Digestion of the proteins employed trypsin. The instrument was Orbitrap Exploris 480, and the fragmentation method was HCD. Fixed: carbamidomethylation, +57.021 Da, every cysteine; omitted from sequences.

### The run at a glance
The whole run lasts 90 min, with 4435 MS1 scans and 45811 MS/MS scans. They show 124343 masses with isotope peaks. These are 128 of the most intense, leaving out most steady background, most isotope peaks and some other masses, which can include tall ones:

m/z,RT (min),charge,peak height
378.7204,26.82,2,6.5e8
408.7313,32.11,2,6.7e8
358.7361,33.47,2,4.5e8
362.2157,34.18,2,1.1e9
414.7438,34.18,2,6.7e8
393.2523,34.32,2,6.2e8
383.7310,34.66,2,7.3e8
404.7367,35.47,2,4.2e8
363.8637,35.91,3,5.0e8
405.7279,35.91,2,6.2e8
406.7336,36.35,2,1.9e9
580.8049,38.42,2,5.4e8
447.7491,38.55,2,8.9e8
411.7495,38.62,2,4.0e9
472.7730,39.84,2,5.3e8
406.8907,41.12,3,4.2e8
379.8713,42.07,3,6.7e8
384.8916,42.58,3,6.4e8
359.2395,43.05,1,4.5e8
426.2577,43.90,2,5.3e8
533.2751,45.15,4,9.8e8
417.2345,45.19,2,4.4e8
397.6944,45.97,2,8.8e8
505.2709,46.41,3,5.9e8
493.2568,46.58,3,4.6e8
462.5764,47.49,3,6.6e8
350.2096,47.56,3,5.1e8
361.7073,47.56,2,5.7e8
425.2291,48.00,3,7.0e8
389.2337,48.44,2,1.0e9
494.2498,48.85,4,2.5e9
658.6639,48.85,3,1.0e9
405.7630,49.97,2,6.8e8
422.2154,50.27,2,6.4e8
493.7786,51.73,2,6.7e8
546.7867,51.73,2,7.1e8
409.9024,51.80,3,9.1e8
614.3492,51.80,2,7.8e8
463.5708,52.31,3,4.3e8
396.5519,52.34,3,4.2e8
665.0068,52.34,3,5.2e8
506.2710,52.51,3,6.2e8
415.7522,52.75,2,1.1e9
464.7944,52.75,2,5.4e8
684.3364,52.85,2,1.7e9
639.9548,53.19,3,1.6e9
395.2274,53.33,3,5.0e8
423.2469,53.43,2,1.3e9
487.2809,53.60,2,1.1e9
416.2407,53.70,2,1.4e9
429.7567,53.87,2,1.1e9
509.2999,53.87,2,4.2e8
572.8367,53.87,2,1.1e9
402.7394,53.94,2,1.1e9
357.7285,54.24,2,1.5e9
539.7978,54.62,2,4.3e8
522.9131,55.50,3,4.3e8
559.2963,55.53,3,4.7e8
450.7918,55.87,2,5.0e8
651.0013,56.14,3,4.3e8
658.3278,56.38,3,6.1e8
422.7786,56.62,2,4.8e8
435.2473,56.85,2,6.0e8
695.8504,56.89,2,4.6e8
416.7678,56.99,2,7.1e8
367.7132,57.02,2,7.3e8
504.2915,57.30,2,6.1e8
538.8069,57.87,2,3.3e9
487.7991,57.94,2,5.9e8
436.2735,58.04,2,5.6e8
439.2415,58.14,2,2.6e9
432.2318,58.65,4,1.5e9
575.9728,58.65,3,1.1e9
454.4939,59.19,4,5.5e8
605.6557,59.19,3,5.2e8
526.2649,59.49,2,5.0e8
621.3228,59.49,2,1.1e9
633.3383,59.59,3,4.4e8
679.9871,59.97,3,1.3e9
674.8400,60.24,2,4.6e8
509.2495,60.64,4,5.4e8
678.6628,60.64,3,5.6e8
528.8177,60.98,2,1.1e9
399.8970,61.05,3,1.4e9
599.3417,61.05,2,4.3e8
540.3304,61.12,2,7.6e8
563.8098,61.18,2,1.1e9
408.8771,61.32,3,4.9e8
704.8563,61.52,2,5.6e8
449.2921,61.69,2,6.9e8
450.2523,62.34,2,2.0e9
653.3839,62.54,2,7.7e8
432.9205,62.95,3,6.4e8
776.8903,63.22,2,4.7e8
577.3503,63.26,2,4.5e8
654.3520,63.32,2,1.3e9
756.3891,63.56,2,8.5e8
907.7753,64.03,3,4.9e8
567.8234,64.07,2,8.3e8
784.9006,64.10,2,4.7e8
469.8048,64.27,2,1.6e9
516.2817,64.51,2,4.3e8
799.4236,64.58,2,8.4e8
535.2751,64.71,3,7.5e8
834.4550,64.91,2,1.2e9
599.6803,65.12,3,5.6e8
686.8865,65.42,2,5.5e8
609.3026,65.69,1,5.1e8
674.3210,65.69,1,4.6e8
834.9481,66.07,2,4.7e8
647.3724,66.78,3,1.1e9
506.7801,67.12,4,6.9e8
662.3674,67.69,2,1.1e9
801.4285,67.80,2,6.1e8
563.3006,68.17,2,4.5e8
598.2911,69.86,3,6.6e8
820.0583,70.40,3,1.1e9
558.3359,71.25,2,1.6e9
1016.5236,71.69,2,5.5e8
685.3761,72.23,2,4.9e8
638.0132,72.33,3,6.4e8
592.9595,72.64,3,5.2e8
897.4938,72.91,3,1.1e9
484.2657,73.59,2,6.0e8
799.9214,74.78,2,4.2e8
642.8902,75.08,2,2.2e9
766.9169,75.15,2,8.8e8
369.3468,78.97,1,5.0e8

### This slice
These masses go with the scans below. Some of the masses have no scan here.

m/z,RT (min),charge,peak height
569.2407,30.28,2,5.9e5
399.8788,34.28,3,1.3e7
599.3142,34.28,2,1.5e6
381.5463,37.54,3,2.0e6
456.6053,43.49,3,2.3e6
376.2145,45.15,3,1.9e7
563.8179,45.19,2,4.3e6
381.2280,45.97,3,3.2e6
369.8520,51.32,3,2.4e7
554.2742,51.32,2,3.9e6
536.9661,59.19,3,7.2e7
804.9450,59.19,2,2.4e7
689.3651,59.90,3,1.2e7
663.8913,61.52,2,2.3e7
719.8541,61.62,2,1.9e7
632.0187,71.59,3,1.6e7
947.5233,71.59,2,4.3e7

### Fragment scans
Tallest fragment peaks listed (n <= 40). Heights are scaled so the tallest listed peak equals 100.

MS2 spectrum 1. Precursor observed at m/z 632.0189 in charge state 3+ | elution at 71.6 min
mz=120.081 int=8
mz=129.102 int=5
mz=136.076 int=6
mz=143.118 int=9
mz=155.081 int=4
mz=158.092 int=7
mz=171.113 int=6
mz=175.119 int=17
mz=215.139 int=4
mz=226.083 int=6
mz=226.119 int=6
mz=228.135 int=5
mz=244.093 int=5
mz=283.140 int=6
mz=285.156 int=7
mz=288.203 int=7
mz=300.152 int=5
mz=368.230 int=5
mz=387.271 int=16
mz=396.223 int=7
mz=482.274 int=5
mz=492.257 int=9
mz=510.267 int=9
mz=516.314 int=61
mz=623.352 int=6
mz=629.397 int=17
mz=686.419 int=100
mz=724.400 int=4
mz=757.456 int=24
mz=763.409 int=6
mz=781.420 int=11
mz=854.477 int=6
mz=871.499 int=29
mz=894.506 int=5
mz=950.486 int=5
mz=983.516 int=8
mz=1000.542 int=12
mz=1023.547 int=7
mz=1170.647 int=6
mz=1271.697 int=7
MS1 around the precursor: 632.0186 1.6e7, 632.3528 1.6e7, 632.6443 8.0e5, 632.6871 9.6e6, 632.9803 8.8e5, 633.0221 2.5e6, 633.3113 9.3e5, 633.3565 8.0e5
Best candidate: GGIGPGAITGLENAGIEVLR (near certain)
Interpreted peaks:
mz=120.081 int=8 ?
mz=129.102 int=5 ?
mz=136.076 int=6 ?
mz=143.118 int=9 internal GI-CO
mz=155.081 int=4 internal GP
mz=158.092 int=7 y1-NH3
mz=171.113 int=6 internal GI
mz=175.119 int=17 y1
mz=215.139 int=4 internal IT
mz=226.083 int=6 internal EN-H2O
mz=226.119 int=6 internal PGA
mz=228.135 int=5 b3
mz=244.093 int=5 internal EN
mz=283.140 int=6 internal GPGA
mz=285.156 int=7 b4
mz=288.203 int=7 y2
mz=300.152 int=5 ?
mz=368.230 int=5 ?
mz=387.271 int=16 y3
mz=396.223 int=7 ?
mz=482.274 int=5 a7
mz=492.257 int=9 b7-H2O
mz=510.267 int=9 b7
mz=516.314 int=61 y4
mz=623.352 int=6 b8
mz=629.397 int=17 y5
mz=686.419 int=100 y6
mz=724.400 int=4 b9
mz=757.456 int=24 y7
mz=763.409 int=6 b10-H2O
mz=781.420 int=11 b10
mz=854.477 int=6 y8-NH3
mz=871.499 int=29 y8
mz=894.506 int=5 b11
mz=950.486 int=5 ?
mz=983.516 int=8 y9-NH3
mz=1000.542 int=12 y9
mz=1023.547 int=7 b12
mz=1170.647 int=6 y11
mz=1271.697 int=7 y12

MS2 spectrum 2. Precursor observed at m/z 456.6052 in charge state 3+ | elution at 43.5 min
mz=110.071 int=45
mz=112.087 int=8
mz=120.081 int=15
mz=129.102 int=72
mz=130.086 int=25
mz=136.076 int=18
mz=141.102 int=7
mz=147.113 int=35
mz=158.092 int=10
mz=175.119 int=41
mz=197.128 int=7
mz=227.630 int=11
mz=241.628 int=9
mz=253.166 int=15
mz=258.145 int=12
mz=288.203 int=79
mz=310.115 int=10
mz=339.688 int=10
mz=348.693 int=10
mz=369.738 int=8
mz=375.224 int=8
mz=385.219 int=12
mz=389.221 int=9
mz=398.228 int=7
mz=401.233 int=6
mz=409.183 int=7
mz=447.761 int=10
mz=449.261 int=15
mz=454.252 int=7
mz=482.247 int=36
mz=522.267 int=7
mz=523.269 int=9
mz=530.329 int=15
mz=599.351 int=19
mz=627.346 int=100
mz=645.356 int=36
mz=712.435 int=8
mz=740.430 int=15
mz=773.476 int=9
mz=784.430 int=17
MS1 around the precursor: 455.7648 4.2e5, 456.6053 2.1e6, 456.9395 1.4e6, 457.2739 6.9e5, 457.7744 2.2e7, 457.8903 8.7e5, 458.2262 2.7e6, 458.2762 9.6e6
Best candidate: RTSHITVVVVEK (near certain)
Interpreted peaks:
mz=110.071 int=45 imm. H
mz=112.087 int=8 imm. R-NH3
mz=120.081 int=15 ?
mz=129.102 int=72 y1-H2O
mz=130.086 int=25 y1-NH3
mz=136.076 int=18 ?
mz=141.102 int=7 ?
mz=147.113 int=35 y1
mz=158.092 int=10 ?
mz=175.119 int=41 ?
mz=197.128 int=7 ?
mz=227.630 int=11 ?
mz=241.628 int=9 b4^2
mz=253.166 int=15 ?
mz=258.145 int=12 y2-H2O
mz=288.203 int=79 ?
mz=310.115 int=10 ?
mz=339.688 int=10 b6-H2O^2
mz=348.693 int=10 b6^2
mz=369.738 int=8 ?
mz=375.224 int=8 y3
mz=385.219 int=12 ?
mz=389.221 int=9 b7-H2O^2
mz=398.228 int=7 b7^2
mz=401.233 int=6 ?
mz=409.183 int=7 ?
mz=447.761 int=10 b8^2
mz=449.261 int=15 ?
mz=454.252 int=7 a4
mz=482.247 int=36 b4
mz=522.267 int=7 ?
mz=523.269 int=9 ?
mz=530.329 int=15 ?
mz=599.351 int=19 ?
mz=627.346 int=100 ?
mz=645.356 int=36 ?
mz=712.435 int=8 ?
mz=740.430 int=15 ?
mz=773.476 int=9 y7
mz=784.430 int=17 ?

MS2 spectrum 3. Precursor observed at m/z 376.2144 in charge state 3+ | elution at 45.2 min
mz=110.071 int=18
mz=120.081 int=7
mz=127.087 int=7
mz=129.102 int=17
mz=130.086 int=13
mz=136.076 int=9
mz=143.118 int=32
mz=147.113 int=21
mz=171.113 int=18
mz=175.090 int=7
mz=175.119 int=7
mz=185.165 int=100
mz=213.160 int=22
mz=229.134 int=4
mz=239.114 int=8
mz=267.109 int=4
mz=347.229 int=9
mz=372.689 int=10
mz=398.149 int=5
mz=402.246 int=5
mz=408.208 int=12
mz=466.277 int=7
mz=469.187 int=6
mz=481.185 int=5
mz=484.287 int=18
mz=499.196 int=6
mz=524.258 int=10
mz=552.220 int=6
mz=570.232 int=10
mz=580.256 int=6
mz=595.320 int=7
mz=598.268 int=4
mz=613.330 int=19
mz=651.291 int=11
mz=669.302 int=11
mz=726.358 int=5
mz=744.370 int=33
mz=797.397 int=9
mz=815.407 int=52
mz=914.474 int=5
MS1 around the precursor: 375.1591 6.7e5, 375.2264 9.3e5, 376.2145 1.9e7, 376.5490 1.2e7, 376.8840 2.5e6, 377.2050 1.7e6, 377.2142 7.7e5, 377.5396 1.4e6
Best candidate: VIVAMEHTVK (near certain)
Interpreted peaks:
mz=110.071 int=18 imm. H
mz=120.081 int=7 ?
mz=127.087 int=7 ?
mz=129.102 int=17 y1-H2O
mz=130.086 int=13 y1-NH3
mz=136.076 int=9 ?
mz=143.118 int=32 internal VA-CO
mz=147.113 int=21 y1
mz=171.113 int=18 internal VA
mz=175.090 int=7 ?
mz=175.119 int=7 ?
mz=185.165 int=100 a2
mz=213.160 int=22 b2
mz=229.134 int=4 ?
mz=239.114 int=8 internal HT
mz=267.109 int=4 internal EH
mz=347.229 int=9 y3
mz=372.689 int=10 y6^2
mz=398.149 int=5 internal MEH
mz=402.246 int=5 ?
mz=408.208 int=12 y7^2
mz=466.277 int=7 y4-H2O
mz=469.187 int=6 internal AMEH
mz=481.185 int=5 ?
mz=484.287 int=18 y4
mz=499.196 int=6 internal MEHT
mz=524.258 int=10 ?
mz=552.220 int=6 ?
mz=570.232 int=10 ?
mz=580.256 int=6 ?
mz=595.320 int=7 y5-H2O
mz=598.268 int=4 ?
mz=613.330 int=19 y5
mz=651.291 int=11 ?
mz=669.302 int=11 ?
mz=726.358 int=5 y6-H2O
mz=744.370 int=33 y6
mz=797.397 int=9 y7-H2O
mz=815.407 int=52 y7
mz=914.474 int=5 y8

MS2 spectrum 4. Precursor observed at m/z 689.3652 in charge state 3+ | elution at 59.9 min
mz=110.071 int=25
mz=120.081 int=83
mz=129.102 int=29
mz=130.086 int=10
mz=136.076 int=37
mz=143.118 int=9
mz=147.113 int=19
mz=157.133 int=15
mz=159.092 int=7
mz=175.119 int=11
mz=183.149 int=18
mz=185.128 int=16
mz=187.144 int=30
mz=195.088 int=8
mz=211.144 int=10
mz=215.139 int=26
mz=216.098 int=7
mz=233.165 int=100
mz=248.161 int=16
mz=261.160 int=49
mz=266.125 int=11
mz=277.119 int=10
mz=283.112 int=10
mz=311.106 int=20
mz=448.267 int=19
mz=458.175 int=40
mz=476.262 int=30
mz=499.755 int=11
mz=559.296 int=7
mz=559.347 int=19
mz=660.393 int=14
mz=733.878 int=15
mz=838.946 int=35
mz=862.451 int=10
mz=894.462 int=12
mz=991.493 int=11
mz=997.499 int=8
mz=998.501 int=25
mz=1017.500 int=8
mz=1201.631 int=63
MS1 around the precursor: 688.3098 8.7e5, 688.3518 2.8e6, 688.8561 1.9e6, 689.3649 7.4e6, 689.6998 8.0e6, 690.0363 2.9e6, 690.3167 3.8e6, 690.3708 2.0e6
Best candidate: LFEPIAGHPLESDTPTLTK (near certain)
Interpreted peaks:
mz=110.071 int=25 imm. H
mz=120.081 int=83 imm. F
mz=129.102 int=29 y1-H2O
mz=130.086 int=10 y1-NH3
mz=136.076 int=37 ?
mz=143.118 int=9 ?
mz=147.113 int=19 y1
mz=157.133 int=15 internal IA-CO
mz=159.092 int=7 ?
mz=175.119 int=11 ?
mz=183.149 int=18 internal PI-CO
mz=185.128 int=16 internal IA
mz=187.144 int=30 internal TL-CO
mz=195.088 int=8 internal GH
mz=211.144 int=10 internal PI
mz=215.139 int=26 internal TL
mz=216.098 int=7 ?
mz=233.165 int=100 a2
mz=248.161 int=16 y2
mz=261.160 int=49 b2
mz=266.125 int=11 internal AGH
mz=277.119 int=10 internal FE
mz=283.112 int=10 ?
mz=311.106 int=20 ?
mz=448.267 int=19 ?
mz=458.175 int=40 ?
mz=476.262 int=30 internal PIAGH
mz=499.755 int=11 ?
mz=559.296 int=7 ?
mz=559.347 int=19 y5
mz=660.393 int=14 y6
mz=733.878 int=15 y14^2
mz=838.946 int=35 y16^2
mz=862.451 int=10 y8
mz=894.462 int=12 y17-H2O^2
mz=991.493 int=11 y9
mz=997.499 int=8 ?
mz=998.501 int=25 ?
mz=1017.500 int=8 ?
mz=1201.631 int=63 y11

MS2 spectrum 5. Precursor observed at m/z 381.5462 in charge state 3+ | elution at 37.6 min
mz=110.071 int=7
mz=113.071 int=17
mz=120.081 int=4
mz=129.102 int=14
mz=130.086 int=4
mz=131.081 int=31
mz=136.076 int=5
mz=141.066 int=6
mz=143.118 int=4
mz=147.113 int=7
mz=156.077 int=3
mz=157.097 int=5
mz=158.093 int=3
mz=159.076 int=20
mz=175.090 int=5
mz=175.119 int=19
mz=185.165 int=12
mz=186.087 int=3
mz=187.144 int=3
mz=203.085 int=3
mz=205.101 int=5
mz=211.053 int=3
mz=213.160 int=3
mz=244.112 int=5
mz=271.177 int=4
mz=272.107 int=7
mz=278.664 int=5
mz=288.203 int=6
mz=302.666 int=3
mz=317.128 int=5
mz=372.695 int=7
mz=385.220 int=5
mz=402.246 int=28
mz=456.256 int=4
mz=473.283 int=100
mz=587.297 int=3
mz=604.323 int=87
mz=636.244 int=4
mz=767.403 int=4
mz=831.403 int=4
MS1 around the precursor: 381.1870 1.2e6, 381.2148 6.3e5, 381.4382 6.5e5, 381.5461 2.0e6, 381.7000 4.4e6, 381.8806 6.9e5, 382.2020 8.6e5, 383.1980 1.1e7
Compared with scan 3, this peptide measures about 16.00 Da heavier. Shared peaks include scan 3's b2 and y1. Moved by the same mass: scan 3's y7 to 831.403.
Best candidate: VIVAM(+15.99)EHTVK (very likely)
Interpreted peaks:
mz=110.071 int=7 imm. H
mz=113.071 int=17 ?
mz=120.081 int=4 ?
mz=129.102 int=14 y1-H2O
mz=130.086 int=4 y1-NH3
mz=131.081 int=31 ?
mz=136.076 int=5 ?
mz=141.066 int=6 ?
mz=143.118 int=4 ?
mz=147.113 int=7 y1
mz=156.077 int=3 ?
mz=157.097 int=5 ?
mz=158.093 int=3 ?
mz=159.076 int=20 ?
mz=175.090 int=5 ?
mz=175.119 int=19 ?
mz=185.165 int=12 a2
mz=186.087 int=3 ?
mz=187.144 int=3 ?
mz=203.085 int=3 ?
mz=205.101 int=5 ?
mz=211.053 int=3 ?
mz=213.160 int=3 b2
mz=244.112 int=5 ?
mz=271.177 int=4 ?
mz=272.107 int=7 ?
mz=278.664 int=5 ?
mz=288.203 int=6 ?
mz=302.666 int=3 ?
mz=317.128 int=5 ?
mz=372.695 int=7 ?
mz=385.220 int=5 ?
mz=402.246 int=28 ?
mz=456.256 int=4 ?
mz=473.283 int=100 ?
mz=587.297 int=3 ?
mz=604.323 int=87 ?
mz=636.244 int=4 ?
mz=767.403 int=4 y7-CH4SO
mz=831.403 int=4 y7

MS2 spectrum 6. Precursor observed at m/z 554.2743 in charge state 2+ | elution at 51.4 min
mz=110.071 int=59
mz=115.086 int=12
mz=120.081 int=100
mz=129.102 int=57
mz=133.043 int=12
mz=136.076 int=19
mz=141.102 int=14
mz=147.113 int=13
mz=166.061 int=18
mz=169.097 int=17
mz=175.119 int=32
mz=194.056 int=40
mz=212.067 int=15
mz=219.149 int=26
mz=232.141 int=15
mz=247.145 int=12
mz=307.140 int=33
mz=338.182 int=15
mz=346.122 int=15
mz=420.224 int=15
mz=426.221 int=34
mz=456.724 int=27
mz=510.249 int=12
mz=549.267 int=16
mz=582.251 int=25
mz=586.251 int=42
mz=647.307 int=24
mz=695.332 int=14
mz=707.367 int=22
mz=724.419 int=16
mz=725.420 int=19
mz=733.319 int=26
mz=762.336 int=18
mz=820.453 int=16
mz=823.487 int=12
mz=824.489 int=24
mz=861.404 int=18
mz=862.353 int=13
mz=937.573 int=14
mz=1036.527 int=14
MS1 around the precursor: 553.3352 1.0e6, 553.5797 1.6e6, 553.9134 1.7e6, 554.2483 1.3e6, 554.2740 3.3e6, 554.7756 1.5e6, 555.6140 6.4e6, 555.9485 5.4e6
Best candidate: VFVDHGFMR (near certain)
Interpreted peaks:
mz=110.071 int=59 imm. H
mz=115.086 int=12 ?
mz=120.081 int=100 imm. F
mz=129.102 int=57 ?
mz=133.043 int=12 ?
mz=136.076 int=19 ?
mz=141.102 int=14 ?
mz=147.113 int=13 ?
mz=166.061 int=18 ?
mz=169.097 int=17 ?
mz=175.119 int=32 y1
mz=194.056 int=40 ?
mz=212.067 int=15 ?
mz=219.149 int=26 a2
mz=232.141 int=15 ?
mz=247.145 int=12 b2
mz=307.140 int=33 ?
mz=338.182 int=15 ?
mz=346.122 int=15 ?
mz=420.224 int=15 ?
mz=426.221 int=34 ?
mz=456.724 int=27 ?
mz=510.249 int=12 y4
mz=549.267 int=16 ?
mz=582.251 int=25 ?
mz=586.251 int=42 ?
mz=647.307 int=24 y5
mz=695.332 int=14 ?
mz=707.367 int=22 ?
mz=724.419 int=16 ?
mz=725.420 int=19 ?
mz=733.319 int=26 ?
mz=762.336 int=18 y6
mz=820.453 int=16 ?
mz=823.487 int=12 ?
mz=824.489 int=24 ?
mz=861.404 int=18 y7
mz=862.353 int=13 ?
mz=937.573 int=14 ?
mz=1036.527 int=14 ?

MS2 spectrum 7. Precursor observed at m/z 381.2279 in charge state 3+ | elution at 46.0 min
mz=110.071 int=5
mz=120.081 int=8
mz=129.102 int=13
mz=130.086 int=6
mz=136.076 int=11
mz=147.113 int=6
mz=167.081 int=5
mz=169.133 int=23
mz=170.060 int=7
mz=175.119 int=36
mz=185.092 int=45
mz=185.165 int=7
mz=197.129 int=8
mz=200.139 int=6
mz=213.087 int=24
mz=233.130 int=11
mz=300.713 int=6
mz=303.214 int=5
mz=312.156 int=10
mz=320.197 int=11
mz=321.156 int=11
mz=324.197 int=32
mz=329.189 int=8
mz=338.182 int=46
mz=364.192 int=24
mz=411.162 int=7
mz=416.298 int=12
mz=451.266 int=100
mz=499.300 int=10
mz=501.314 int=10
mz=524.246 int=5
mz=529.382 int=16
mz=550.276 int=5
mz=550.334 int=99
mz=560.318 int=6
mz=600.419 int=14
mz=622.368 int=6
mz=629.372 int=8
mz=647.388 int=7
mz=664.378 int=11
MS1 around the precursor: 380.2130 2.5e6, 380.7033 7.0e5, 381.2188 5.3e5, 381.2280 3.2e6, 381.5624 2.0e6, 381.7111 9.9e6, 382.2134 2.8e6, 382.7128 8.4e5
Best candidate: QGENIALIKR (near certain)
Interpreted peaks:
mz=110.071 int=5 ?
mz=120.081 int=8 ?
mz=129.102 int=13 ?
mz=130.086 int=6 ?
mz=136.076 int=11 ?
mz=147.113 int=6 ?
mz=167.081 int=5 ?
mz=169.133 int=23 ?
mz=170.060 int=7 ?
mz=175.119 int=36 y1
mz=185.092 int=45 ?
mz=185.165 int=7 ?
mz=197.129 int=8 ?
mz=200.139 int=6 y3-NH3^2
mz=213.087 int=24 ?
mz=233.130 int=11 ?
mz=300.713 int=6 y5^2
mz=303.214 int=5 y2
mz=312.156 int=10 ?
mz=320.197 int=11 ?
mz=321.156 int=11 ?
mz=324.197 int=32 ?
mz=329.189 int=8 ?
mz=338.182 int=46 ?
mz=364.192 int=24 ?
mz=411.162 int=7 b4-H2O
mz=416.298 int=12 y3
mz=451.266 int=100 ?
mz=499.300 int=10 ?
mz=501.314 int=10 ?
mz=524.246 int=5 b5-H2O
mz=529.382 int=16 y4
mz=550.276 int=5 ?
mz=550.334 int=99 ?
mz=560.318 int=6 ?
mz=600.419 int=14 y5
mz=622.368 int=6 ?
mz=629.372 int=8 ?
mz=647.388 int=7 ?
mz=664.378 int=11 ?

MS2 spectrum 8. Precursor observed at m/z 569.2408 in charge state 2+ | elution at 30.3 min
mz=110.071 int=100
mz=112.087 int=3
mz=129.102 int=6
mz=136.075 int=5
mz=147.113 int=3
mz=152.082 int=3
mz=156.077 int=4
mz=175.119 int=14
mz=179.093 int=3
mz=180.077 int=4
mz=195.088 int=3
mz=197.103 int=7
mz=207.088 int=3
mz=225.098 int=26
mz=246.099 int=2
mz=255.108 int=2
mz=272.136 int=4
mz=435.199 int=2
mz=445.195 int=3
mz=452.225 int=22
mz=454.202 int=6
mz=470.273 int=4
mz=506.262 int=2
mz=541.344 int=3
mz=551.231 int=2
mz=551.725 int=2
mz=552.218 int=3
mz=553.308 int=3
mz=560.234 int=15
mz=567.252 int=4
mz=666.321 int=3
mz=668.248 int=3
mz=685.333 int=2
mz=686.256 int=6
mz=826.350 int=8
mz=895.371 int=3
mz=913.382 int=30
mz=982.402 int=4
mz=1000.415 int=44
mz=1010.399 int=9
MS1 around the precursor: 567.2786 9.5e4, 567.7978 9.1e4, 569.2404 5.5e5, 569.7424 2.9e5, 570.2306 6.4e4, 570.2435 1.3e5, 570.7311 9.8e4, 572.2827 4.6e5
Best candidate: HSSCVDYNR (near certain)
Interpreted peaks:
mz=110.071 int=100 imm. H
mz=112.087 int=3 imm. R-NH3
mz=129.102 int=6 ?
mz=136.075 int=5 imm. Y
mz=147.113 int=3 ?
mz=152.082 int=3 ?
mz=156.077 int=4 ?
mz=175.119 int=14 y1
mz=179.093 int=3 ?
mz=180.077 int=4 ?
mz=195.088 int=3 ?
mz=197.103 int=7 a2
mz=207.088 int=3 b2-H2O
mz=225.098 int=26 b2
mz=246.099 int=2 ?
mz=255.108 int=2 ?
mz=272.136 int=4 y2-NH3
mz=435.199 int=2 y3-NH3
mz=445.195 int=3 ?
mz=452.225 int=22 y3
mz=454.202 int=6 ?
mz=470.273 int=4 ?
mz=506.262 int=2 ?
mz=541.344 int=3 ?
mz=551.231 int=2 ?
mz=551.725 int=2 ?
mz=552.218 int=3 ?
mz=553.308 int=3 ?
mz=560.234 int=15 precursor-H2O^2
mz=567.252 int=4 y4
mz=666.321 int=3 y5
mz=668.248 int=3 b6-H2O
mz=685.333 int=2 ?
mz=686.256 int=6 b6
mz=826.350 int=8 y6
mz=895.371 int=3 y7-H2O
mz=913.382 int=30 y7
mz=982.402 int=4 y8-H2O
mz=1000.415 int=44 y8
mz=1010.399 int=9 ?

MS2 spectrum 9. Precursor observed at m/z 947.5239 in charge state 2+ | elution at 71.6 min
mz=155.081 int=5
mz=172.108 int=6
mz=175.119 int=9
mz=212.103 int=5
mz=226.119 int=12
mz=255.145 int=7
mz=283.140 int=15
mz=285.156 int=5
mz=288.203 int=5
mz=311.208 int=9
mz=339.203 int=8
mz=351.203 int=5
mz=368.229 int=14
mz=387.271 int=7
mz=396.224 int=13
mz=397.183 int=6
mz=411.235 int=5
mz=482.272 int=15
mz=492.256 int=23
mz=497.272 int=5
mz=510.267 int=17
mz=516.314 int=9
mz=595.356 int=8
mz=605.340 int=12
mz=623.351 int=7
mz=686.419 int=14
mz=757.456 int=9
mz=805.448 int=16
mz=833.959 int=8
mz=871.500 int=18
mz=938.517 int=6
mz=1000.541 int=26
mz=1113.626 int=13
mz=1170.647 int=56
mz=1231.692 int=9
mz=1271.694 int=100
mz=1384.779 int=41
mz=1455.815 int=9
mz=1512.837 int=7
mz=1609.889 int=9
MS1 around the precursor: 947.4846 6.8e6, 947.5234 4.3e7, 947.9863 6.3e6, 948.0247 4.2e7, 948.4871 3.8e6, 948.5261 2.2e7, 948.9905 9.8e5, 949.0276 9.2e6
Same neutral mass as scan 1, in a different charge state and at about the same time. Recurring here: scan 1's y3, y4, y6, y7, y8, y9, y11 and y12.
Best candidate: GGIGPGAITGLENAGIEVLR (near certain)
Interpreted peaks:
mz=155.081 int=5 internal GP
mz=172.108 int=6 ?
mz=175.119 int=9 y1
mz=212.103 int=5 internal GPG
mz=226.119 int=12 internal PGA
mz=255.145 int=7 ?
mz=283.140 int=15 internal GPGA
mz=285.156 int=5 b4
mz=288.203 int=5 y2
mz=311.208 int=9 ?
mz=339.203 int=8 internal PGAI
mz=351.203 int=5 ?
mz=368.229 int=14 ?
mz=387.271 int=7 y3
mz=396.224 int=13 ?
mz=397.183 int=6 ?
mz=411.235 int=5 ?
mz=482.272 int=15 a7
mz=492.256 int=23 b7-H2O
mz=497.272 int=5 internal PGAITG
mz=510.267 int=17 b7
mz=516.314 int=9 y4
mz=595.356 int=8 a8
mz=605.340 int=12 b8-H2O
mz=623.351 int=7 b8
mz=686.419 int=14 y6
mz=757.456 int=9 y7
mz=805.448 int=16 y16^2
mz=833.959 int=8 y17^2
mz=871.500 int=18 y8
mz=938.517 int=6 precursor-H2O^2
mz=1000.541 int=26 y9
mz=1113.626 int=13 y10
mz=1170.647 int=56 y11
mz=1231.692 int=9 ?
mz=1271.694 int=100 y12
mz=1384.779 int=41 y13
mz=1455.815 int=9 y14
mz=1512.837 int=7 y15
mz=1609.889 int=9 y16

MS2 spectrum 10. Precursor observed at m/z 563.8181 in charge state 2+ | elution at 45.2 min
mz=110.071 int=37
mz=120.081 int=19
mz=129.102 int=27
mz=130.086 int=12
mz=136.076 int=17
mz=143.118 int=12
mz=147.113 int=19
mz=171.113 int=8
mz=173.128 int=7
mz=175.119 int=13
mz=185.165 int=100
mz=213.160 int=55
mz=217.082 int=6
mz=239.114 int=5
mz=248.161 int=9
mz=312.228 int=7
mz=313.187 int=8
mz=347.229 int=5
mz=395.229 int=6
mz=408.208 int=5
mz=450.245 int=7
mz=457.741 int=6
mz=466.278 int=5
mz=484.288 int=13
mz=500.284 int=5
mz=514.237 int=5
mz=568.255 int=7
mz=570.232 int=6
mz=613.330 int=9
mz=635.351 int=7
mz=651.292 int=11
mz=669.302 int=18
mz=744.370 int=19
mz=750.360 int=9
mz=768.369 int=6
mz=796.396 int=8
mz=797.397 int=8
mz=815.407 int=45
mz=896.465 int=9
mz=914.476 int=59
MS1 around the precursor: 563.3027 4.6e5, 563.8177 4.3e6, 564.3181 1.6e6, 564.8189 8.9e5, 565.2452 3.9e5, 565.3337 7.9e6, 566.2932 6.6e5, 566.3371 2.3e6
Same neutral mass as scan 3, at another charge and at about the same time. The peaks in common include scan 3's y1, y3, y4, y5, y6, y7, y7^2 and y8.
Best candidate: VIVAMEHTVK (near certain)
Interpreted peaks:
mz=110.071 int=37 imm. H
mz=120.081 int=19 ?
mz=129.102 int=27 y1-H2O
mz=130.086 int=12 y1-NH3
mz=136.076 int=17 ?
mz=143.118 int=12 internal VA-CO
mz=147.113 int=19 y1
mz=171.113 int=8 internal VA
mz=173.128 int=7 ?
mz=175.119 int=13 ?
mz=185.165 int=100 a2
mz=213.160 int=55 b2
mz=217.082 int=6 ?
mz=239.114 int=5 internal HT
mz=248.161 int=9 ?
mz=312.228 int=7 b3
mz=313.187 int=8 ?
mz=347.229 int=5 y3
mz=395.229 int=6 ?
mz=408.208 int=5 y7^2
mz=450.245 int=7 ?
mz=457.741 int=6 y8^2
mz=466.278 int=5 y4-H2O
mz=484.288 int=13 y4
mz=500.284 int=5 ?
mz=514.237 int=5 ?
mz=568.255 int=7 ?
mz=570.232 int=6 ?
mz=613.330 int=9 y5
mz=635.351 int=7 ?
mz=651.292 int=11 ?
mz=669.302 int=18 ?
mz=744.370 int=19 y6
mz=750.360 int=9 ?
mz=768.369 int=6 ?
mz=796.396 int=8 ?
mz=797.397 int=8 y7-H2O
mz=815.407 int=45 y7
mz=896.465 int=9 y8-H2O
mz=914.476 int=59 y8

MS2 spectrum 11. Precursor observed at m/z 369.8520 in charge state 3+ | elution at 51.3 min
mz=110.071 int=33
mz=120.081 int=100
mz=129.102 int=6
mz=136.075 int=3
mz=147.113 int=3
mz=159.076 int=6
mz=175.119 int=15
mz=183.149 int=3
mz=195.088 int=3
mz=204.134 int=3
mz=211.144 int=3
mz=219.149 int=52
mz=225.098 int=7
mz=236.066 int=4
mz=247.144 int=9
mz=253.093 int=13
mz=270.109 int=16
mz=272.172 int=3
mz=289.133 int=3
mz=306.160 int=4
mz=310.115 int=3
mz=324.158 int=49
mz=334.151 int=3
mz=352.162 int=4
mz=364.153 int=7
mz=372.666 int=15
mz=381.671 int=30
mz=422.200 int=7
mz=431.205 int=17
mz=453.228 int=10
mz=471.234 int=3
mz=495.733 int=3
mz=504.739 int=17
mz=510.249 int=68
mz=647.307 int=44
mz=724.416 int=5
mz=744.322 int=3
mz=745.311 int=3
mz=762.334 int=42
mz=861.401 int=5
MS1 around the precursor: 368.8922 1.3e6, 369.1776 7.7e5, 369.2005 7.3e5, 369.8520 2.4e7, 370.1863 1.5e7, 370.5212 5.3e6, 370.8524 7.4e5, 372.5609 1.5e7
The same neutral mass as scan 6, in a different charge state and at about the same time. Recurring here: that scan's b2, y1, y4, y5, y6 and y7.
Best candidate: VFVDHGFMR (near certain)
Interpreted peaks:
mz=110.071 int=33 imm. H
mz=120.081 int=100 imm. F
mz=129.102 int=6 ?
mz=136.075 int=3 ?
mz=147.113 int=3 ?
mz=159.076 int=6 ?
mz=175.119 int=15 y1
mz=183.149 int=3 ?
mz=195.088 int=3 internal HG
mz=204.134 int=3 ?
mz=211.144 int=3 ?
mz=219.149 int=52 a2
mz=225.098 int=7 internal DH-CO
mz=236.066 int=4 ?
mz=247.144 int=9 b2
mz=253.093 int=13 internal DH
mz=270.109 int=16 ?
mz=272.172 int=3 ?
mz=289.133 int=3 y2-NH3
mz=306.160 int=4 y2
mz=310.115 int=3 internal DHG
mz=324.158 int=49 y5^2
mz=334.151 int=3 ?
mz=352.162 int=4 internal VDH
mz=364.153 int=7 ?
mz=372.666 int=15 y6-H2O^2
mz=381.671 int=30 y6^2
mz=422.200 int=7 y7-H2O^2
mz=431.205 int=17 y7^2
mz=453.228 int=10 y3
mz=471.234 int=3 ?
mz=495.733 int=3 y8-H2O^2
mz=504.739 int=17 y8^2
mz=510.249 int=68 y4
mz=647.307 int=44 y5
mz=724.416 int=5 ?
mz=744.322 int=3 y6-H2O
mz=745.311 int=3 y6-NH3
mz=762.334 int=42 y6
mz=861.401 int=5 y7

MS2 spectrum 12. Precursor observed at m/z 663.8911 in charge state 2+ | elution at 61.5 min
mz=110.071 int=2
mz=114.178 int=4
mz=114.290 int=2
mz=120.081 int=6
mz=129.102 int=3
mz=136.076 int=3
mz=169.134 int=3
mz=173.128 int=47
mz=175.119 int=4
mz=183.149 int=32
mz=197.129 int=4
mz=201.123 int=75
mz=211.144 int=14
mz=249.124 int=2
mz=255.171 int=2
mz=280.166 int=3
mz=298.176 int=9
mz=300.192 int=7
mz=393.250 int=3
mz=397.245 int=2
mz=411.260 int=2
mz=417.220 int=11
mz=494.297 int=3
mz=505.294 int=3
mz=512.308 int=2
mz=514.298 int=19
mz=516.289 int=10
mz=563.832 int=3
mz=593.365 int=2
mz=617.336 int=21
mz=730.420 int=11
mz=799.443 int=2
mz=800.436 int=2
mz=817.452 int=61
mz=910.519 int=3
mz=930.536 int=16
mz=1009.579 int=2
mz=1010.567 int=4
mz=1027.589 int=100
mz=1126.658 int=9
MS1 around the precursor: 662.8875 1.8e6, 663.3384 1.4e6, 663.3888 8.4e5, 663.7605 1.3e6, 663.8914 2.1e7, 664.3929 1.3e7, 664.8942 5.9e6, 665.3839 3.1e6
Best candidate: TVVPISLTVGANR (near certain)
Interpreted peaks:
mz=110.071 int=2 ?
mz=114.178 int=4 ?
mz=114.290 int=2 ?
mz=120.081 int=6 ?
mz=129.102 int=3 ?
mz=136.076 int=3 ?
mz=169.134 int=3 internal VP-CO
mz=173.128 int=47 a2
mz=175.119 int=4 y1
mz=183.149 int=32 internal PI-CO
mz=197.129 int=4 internal VP
mz=201.123 int=75 b2
mz=211.144 int=14 internal PI
mz=249.124 int=2 ?
mz=255.171 int=2 ?
mz=280.166 int=3 internal PIS-H2O
mz=298.176 int=9 internal PIS
mz=300.192 int=7 b3
mz=393.250 int=3 ?
mz=397.245 int=2 b4
mz=411.260 int=2 internal PISL
mz=417.220 int=11 y4
mz=494.297 int=3 ?
mz=505.294 int=3 y10-H2O^2
mz=512.308 int=2 internal PISLT
mz=514.298 int=19 y10^2
mz=516.289 int=10 y5
mz=563.832 int=3 y11^2
mz=593.365 int=2 ?
mz=617.336 int=21 y6
mz=730.420 int=11 y7
mz=799.443 int=2 y8-H2O
mz=800.436 int=2 ?
mz=817.452 int=61 y8
mz=910.519 int=3 ?
mz=930.536 int=16 y9
mz=1009.579 int=2 y10-H2O
mz=1010.567 int=4 y10-NH3
mz=1027.589 int=100 y10
mz=1126.658 int=9 y11

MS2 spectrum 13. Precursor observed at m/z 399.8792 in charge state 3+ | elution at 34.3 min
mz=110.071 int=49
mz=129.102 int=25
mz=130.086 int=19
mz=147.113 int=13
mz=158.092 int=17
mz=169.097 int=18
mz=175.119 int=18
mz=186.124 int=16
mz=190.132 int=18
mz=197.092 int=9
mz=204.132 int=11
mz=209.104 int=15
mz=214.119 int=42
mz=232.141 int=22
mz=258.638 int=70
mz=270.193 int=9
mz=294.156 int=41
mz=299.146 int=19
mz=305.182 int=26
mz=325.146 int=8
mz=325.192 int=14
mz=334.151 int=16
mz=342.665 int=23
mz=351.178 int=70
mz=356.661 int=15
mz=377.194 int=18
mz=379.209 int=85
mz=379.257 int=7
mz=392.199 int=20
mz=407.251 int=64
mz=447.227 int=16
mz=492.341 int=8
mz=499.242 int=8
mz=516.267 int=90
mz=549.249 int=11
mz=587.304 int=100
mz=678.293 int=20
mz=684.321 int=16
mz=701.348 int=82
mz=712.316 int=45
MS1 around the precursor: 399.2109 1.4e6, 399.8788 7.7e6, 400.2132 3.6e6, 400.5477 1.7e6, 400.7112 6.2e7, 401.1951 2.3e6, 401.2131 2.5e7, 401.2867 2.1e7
Best candidate: RIHIEEDTGK (near certain)
Interpreted peaks:
mz=110.071 int=49 imm. H
mz=129.102 int=25 y1-H2O
mz=130.086 int=19 y1-NH3
mz=147.113 int=13 y1
mz=158.092 int=17 ?
mz=169.097 int=18 ?
mz=175.119 int=18 ?
mz=186.124 int=16 y2-H2O
mz=190.132 int=18 ?
mz=197.092 int=9 ?
mz=204.132 int=11 y2
mz=209.104 int=15 ?
mz=214.119 int=42 ?
mz=232.141 int=22 ?
mz=258.638 int=70 ?
mz=270.193 int=9 b2
mz=294.156 int=41 ?
mz=299.146 int=19 ?
mz=305.182 int=26 y3
mz=325.146 int=8 ?
mz=325.192 int=14 b5^2
mz=334.151 int=16 ?
mz=342.665 int=23 ?
mz=351.178 int=70 ?
mz=356.661 int=15 ?
mz=377.194 int=18 ?
mz=379.209 int=85 ?
mz=379.257 int=7 a3
mz=392.199 int=20 ?
mz=407.251 int=64 b3
mz=447.227 int=16 b7^2
mz=492.341 int=8 ?
mz=499.242 int=8 ?
mz=516.267 int=90 ?
mz=549.249 int=11 y5
mz=587.304 int=100 ?
mz=678.293 int=20 y6
mz=684.321 int=16 ?
mz=701.348 int=82 ?
mz=712.316 int=45 ?

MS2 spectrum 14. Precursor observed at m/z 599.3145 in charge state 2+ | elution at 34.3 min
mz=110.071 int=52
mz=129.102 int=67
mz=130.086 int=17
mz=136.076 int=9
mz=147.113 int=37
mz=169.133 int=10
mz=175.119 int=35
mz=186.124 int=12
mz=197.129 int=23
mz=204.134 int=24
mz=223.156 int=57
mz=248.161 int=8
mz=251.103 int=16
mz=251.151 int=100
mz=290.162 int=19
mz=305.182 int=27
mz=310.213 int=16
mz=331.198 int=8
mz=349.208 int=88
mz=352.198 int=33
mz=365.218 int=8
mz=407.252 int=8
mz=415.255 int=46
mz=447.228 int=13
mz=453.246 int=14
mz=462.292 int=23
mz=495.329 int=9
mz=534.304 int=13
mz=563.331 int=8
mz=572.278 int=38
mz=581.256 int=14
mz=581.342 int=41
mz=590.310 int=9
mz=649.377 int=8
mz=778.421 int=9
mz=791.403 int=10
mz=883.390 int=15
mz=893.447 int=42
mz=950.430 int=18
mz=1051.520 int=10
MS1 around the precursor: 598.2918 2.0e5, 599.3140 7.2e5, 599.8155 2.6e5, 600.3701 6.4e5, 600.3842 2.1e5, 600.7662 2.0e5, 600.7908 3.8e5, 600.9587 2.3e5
Same neutral mass as scan 13, in a different charge state and at about the same time. The peaks in common include that scan's b3, b7^2, y1, y2 and y3.
Best candidate: RIHIEEDTGK (near certain)
Interpreted peaks:
mz=110.071 int=52 imm. H
mz=129.102 int=67 y1-H2O
mz=130.086 int=17 y1-NH3
mz=136.076 int=9 ?
mz=147.113 int=37 y1
mz=169.133 int=10 ?
mz=175.119 int=35 ?
mz=186.124 int=12 y2-H2O
mz=197.129 int=23 ?
mz=204.134 int=24 y2
mz=223.156 int=57 ?
mz=248.161 int=8 ?
mz=251.103 int=16 ?
mz=251.151 int=100 ?
mz=290.162 int=19 ?
mz=305.182 int=27 y3
mz=310.213 int=16 ?
mz=331.198 int=8 ?
mz=349.208 int=88 ?
mz=352.198 int=33 ?
mz=365.218 int=8 ?
mz=407.252 int=8 b3
mz=415.255 int=46 ?
mz=447.228 int=13 b7^2
mz=453.246 int=14 ?
mz=462.292 int=23 ?
mz=495.329 int=9 ?
mz=534.304 int=13 ?
mz=563.331 int=8 ?
mz=572.278 int=38 ?
mz=581.256 int=14 ?
mz=581.342 int=41 ?
mz=590.310 int=9 precursor-H2O^2
mz=649.377 int=8 b5
mz=778.421 int=9 b6
mz=791.403 int=10 ?
mz=883.390 int=15 ?
mz=893.447 int=42 b7
mz=950.430 int=18 ?
mz=1051.520 int=10 b9

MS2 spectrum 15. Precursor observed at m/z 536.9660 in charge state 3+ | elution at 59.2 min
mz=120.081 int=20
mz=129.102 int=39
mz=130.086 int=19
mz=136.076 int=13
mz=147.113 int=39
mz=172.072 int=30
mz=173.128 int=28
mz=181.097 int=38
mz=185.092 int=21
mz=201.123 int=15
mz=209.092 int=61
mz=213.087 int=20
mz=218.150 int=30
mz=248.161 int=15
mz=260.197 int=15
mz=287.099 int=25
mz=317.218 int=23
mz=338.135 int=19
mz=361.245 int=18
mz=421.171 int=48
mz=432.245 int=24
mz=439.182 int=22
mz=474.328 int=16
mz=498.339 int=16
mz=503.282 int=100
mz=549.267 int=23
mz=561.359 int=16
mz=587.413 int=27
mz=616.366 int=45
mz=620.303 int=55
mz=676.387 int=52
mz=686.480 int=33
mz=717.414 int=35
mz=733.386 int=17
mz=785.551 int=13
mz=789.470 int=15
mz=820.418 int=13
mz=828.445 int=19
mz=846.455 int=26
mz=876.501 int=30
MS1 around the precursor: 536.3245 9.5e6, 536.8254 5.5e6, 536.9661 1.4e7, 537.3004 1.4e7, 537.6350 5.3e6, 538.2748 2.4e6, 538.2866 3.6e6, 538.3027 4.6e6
Best candidate: KAYADALSLDTTVLK (near certain)
Interpreted peaks:
mz=120.081 int=20 ?
mz=129.102 int=39 y1-H2O
mz=130.086 int=19 y1-NH3
mz=136.076 int=13 imm. Y
mz=147.113 int=39 y1
mz=172.072 int=30 ?
mz=173.128 int=28 ?
mz=181.097 int=38 ?
mz=185.092 int=21 ?
mz=201.123 int=15 ?
mz=209.092 int=61 ?
mz=213.087 int=20 ?
mz=218.150 int=30 ?
mz=248.161 int=15 ?
mz=260.197 int=15 y2
mz=287.099 int=25 ?
mz=317.218 int=23 ?
mz=338.135 int=19 ?
mz=361.245 int=18 ?
mz=421.171 int=48 internal AYAD
mz=432.245 int=24 ?
mz=439.182 int=22 ?
mz=474.328 int=16 ?
mz=498.339 int=16 ?
mz=503.282 int=100 ?
mz=549.267 int=23 b5
mz=561.359 int=16 y5
mz=587.413 int=27 ?
mz=616.366 int=45 ?
mz=620.303 int=55 b6
mz=676.387 int=52 y6
mz=686.480 int=33 ?
mz=717.414 int=35 ?
mz=733.386 int=17 b7
mz=785.551 int=13 ?
mz=789.470 int=15 y7
mz=820.418 int=13 b8
mz=828.445 int=19 ?
mz=846.455 int=26 ?
mz=876.501 int=30 y8

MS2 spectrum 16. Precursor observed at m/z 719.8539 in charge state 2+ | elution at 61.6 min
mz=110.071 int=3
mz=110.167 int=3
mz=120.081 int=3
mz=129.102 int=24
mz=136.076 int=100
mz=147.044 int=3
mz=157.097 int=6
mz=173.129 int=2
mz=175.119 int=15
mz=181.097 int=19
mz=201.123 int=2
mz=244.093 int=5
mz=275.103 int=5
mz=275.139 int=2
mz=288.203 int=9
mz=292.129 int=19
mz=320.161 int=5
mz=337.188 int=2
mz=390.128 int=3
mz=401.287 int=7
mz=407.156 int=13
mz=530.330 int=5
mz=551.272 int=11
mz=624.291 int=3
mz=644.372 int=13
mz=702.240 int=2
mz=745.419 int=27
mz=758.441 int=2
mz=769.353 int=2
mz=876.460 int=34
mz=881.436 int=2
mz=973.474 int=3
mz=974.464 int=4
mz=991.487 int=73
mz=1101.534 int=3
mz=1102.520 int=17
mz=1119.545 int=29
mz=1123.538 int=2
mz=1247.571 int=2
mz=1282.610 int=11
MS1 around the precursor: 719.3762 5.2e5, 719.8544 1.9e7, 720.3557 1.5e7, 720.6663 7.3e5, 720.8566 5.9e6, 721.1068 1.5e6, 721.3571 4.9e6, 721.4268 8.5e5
Best candidate: GVYQDMTNEILR (near certain)
Interpreted peaks:
mz=110.071 int=3 ?
mz=110.167 int=3 ?
mz=120.081 int=3 ?
mz=129.102 int=24 a2
mz=136.076 int=100 imm. Y
mz=147.044 int=3 ?
mz=157.097 int=6 b2
mz=173.129 int=2 ?
mz=175.119 int=15 y1
mz=181.097 int=19 ?
mz=201.123 int=2 ?
mz=244.093 int=5 internal QD
mz=275.103 int=5 ?
mz=275.139 int=2 ?
mz=288.203 int=9 y2
mz=292.129 int=19 internal YQ
mz=320.161 int=5 b3
mz=337.188 int=2 ?
mz=390.128 int=3 ?
mz=401.287 int=7 y3
mz=407.156 int=13 internal YQD
mz=530.330 int=5 y4
mz=551.272 int=11 y9-H2O^2
mz=624.291 int=3 ?
mz=644.372 int=13 y5
mz=702.240 int=2 ?
mz=745.419 int=27 y6
mz=758.441 int=2 ?
mz=769.353 int=2 ?
mz=876.460 int=34 y7
mz=881.436 int=2 ?
mz=973.474 int=3 y8-H2O
mz=974.464 int=4 y8-NH3
mz=991.487 int=73 y8
mz=1101.534 int=3 y9-H2O
mz=1102.520 int=17 y9-NH3
mz=1119.545 int=29 y9
mz=1123.538 int=2 ?
mz=1247.571 int=2 b11-NH3
mz=1282.610 int=11 y10

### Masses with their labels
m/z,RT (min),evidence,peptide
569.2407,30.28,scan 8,HSSCVDYNR
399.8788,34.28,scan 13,RIHIEEDTGK
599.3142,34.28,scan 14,RIHIEEDTGK
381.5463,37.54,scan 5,VIVAM(+15.99)EHTVK
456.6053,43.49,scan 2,RTSHITVVVVEK
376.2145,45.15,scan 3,VIVAMEHTVK
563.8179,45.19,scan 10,VIVAMEHTVK
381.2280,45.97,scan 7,QGENIALIKR
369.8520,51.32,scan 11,VFVDHGFMR
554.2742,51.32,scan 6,VFVDHGFMR
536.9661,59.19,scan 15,KAYADALSLDTTVLK
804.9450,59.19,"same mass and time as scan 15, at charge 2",KAYADALSLDTTVLK
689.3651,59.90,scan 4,LFEPIAGHPLESDTPTLTK
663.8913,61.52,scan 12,TVVPISLTVGANR
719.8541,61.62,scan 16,GVYQDMTNEILR
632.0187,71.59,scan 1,GGIGPGAITGLENAGIEVLR
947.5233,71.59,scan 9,GGIGPGAITGLENAGIEVLR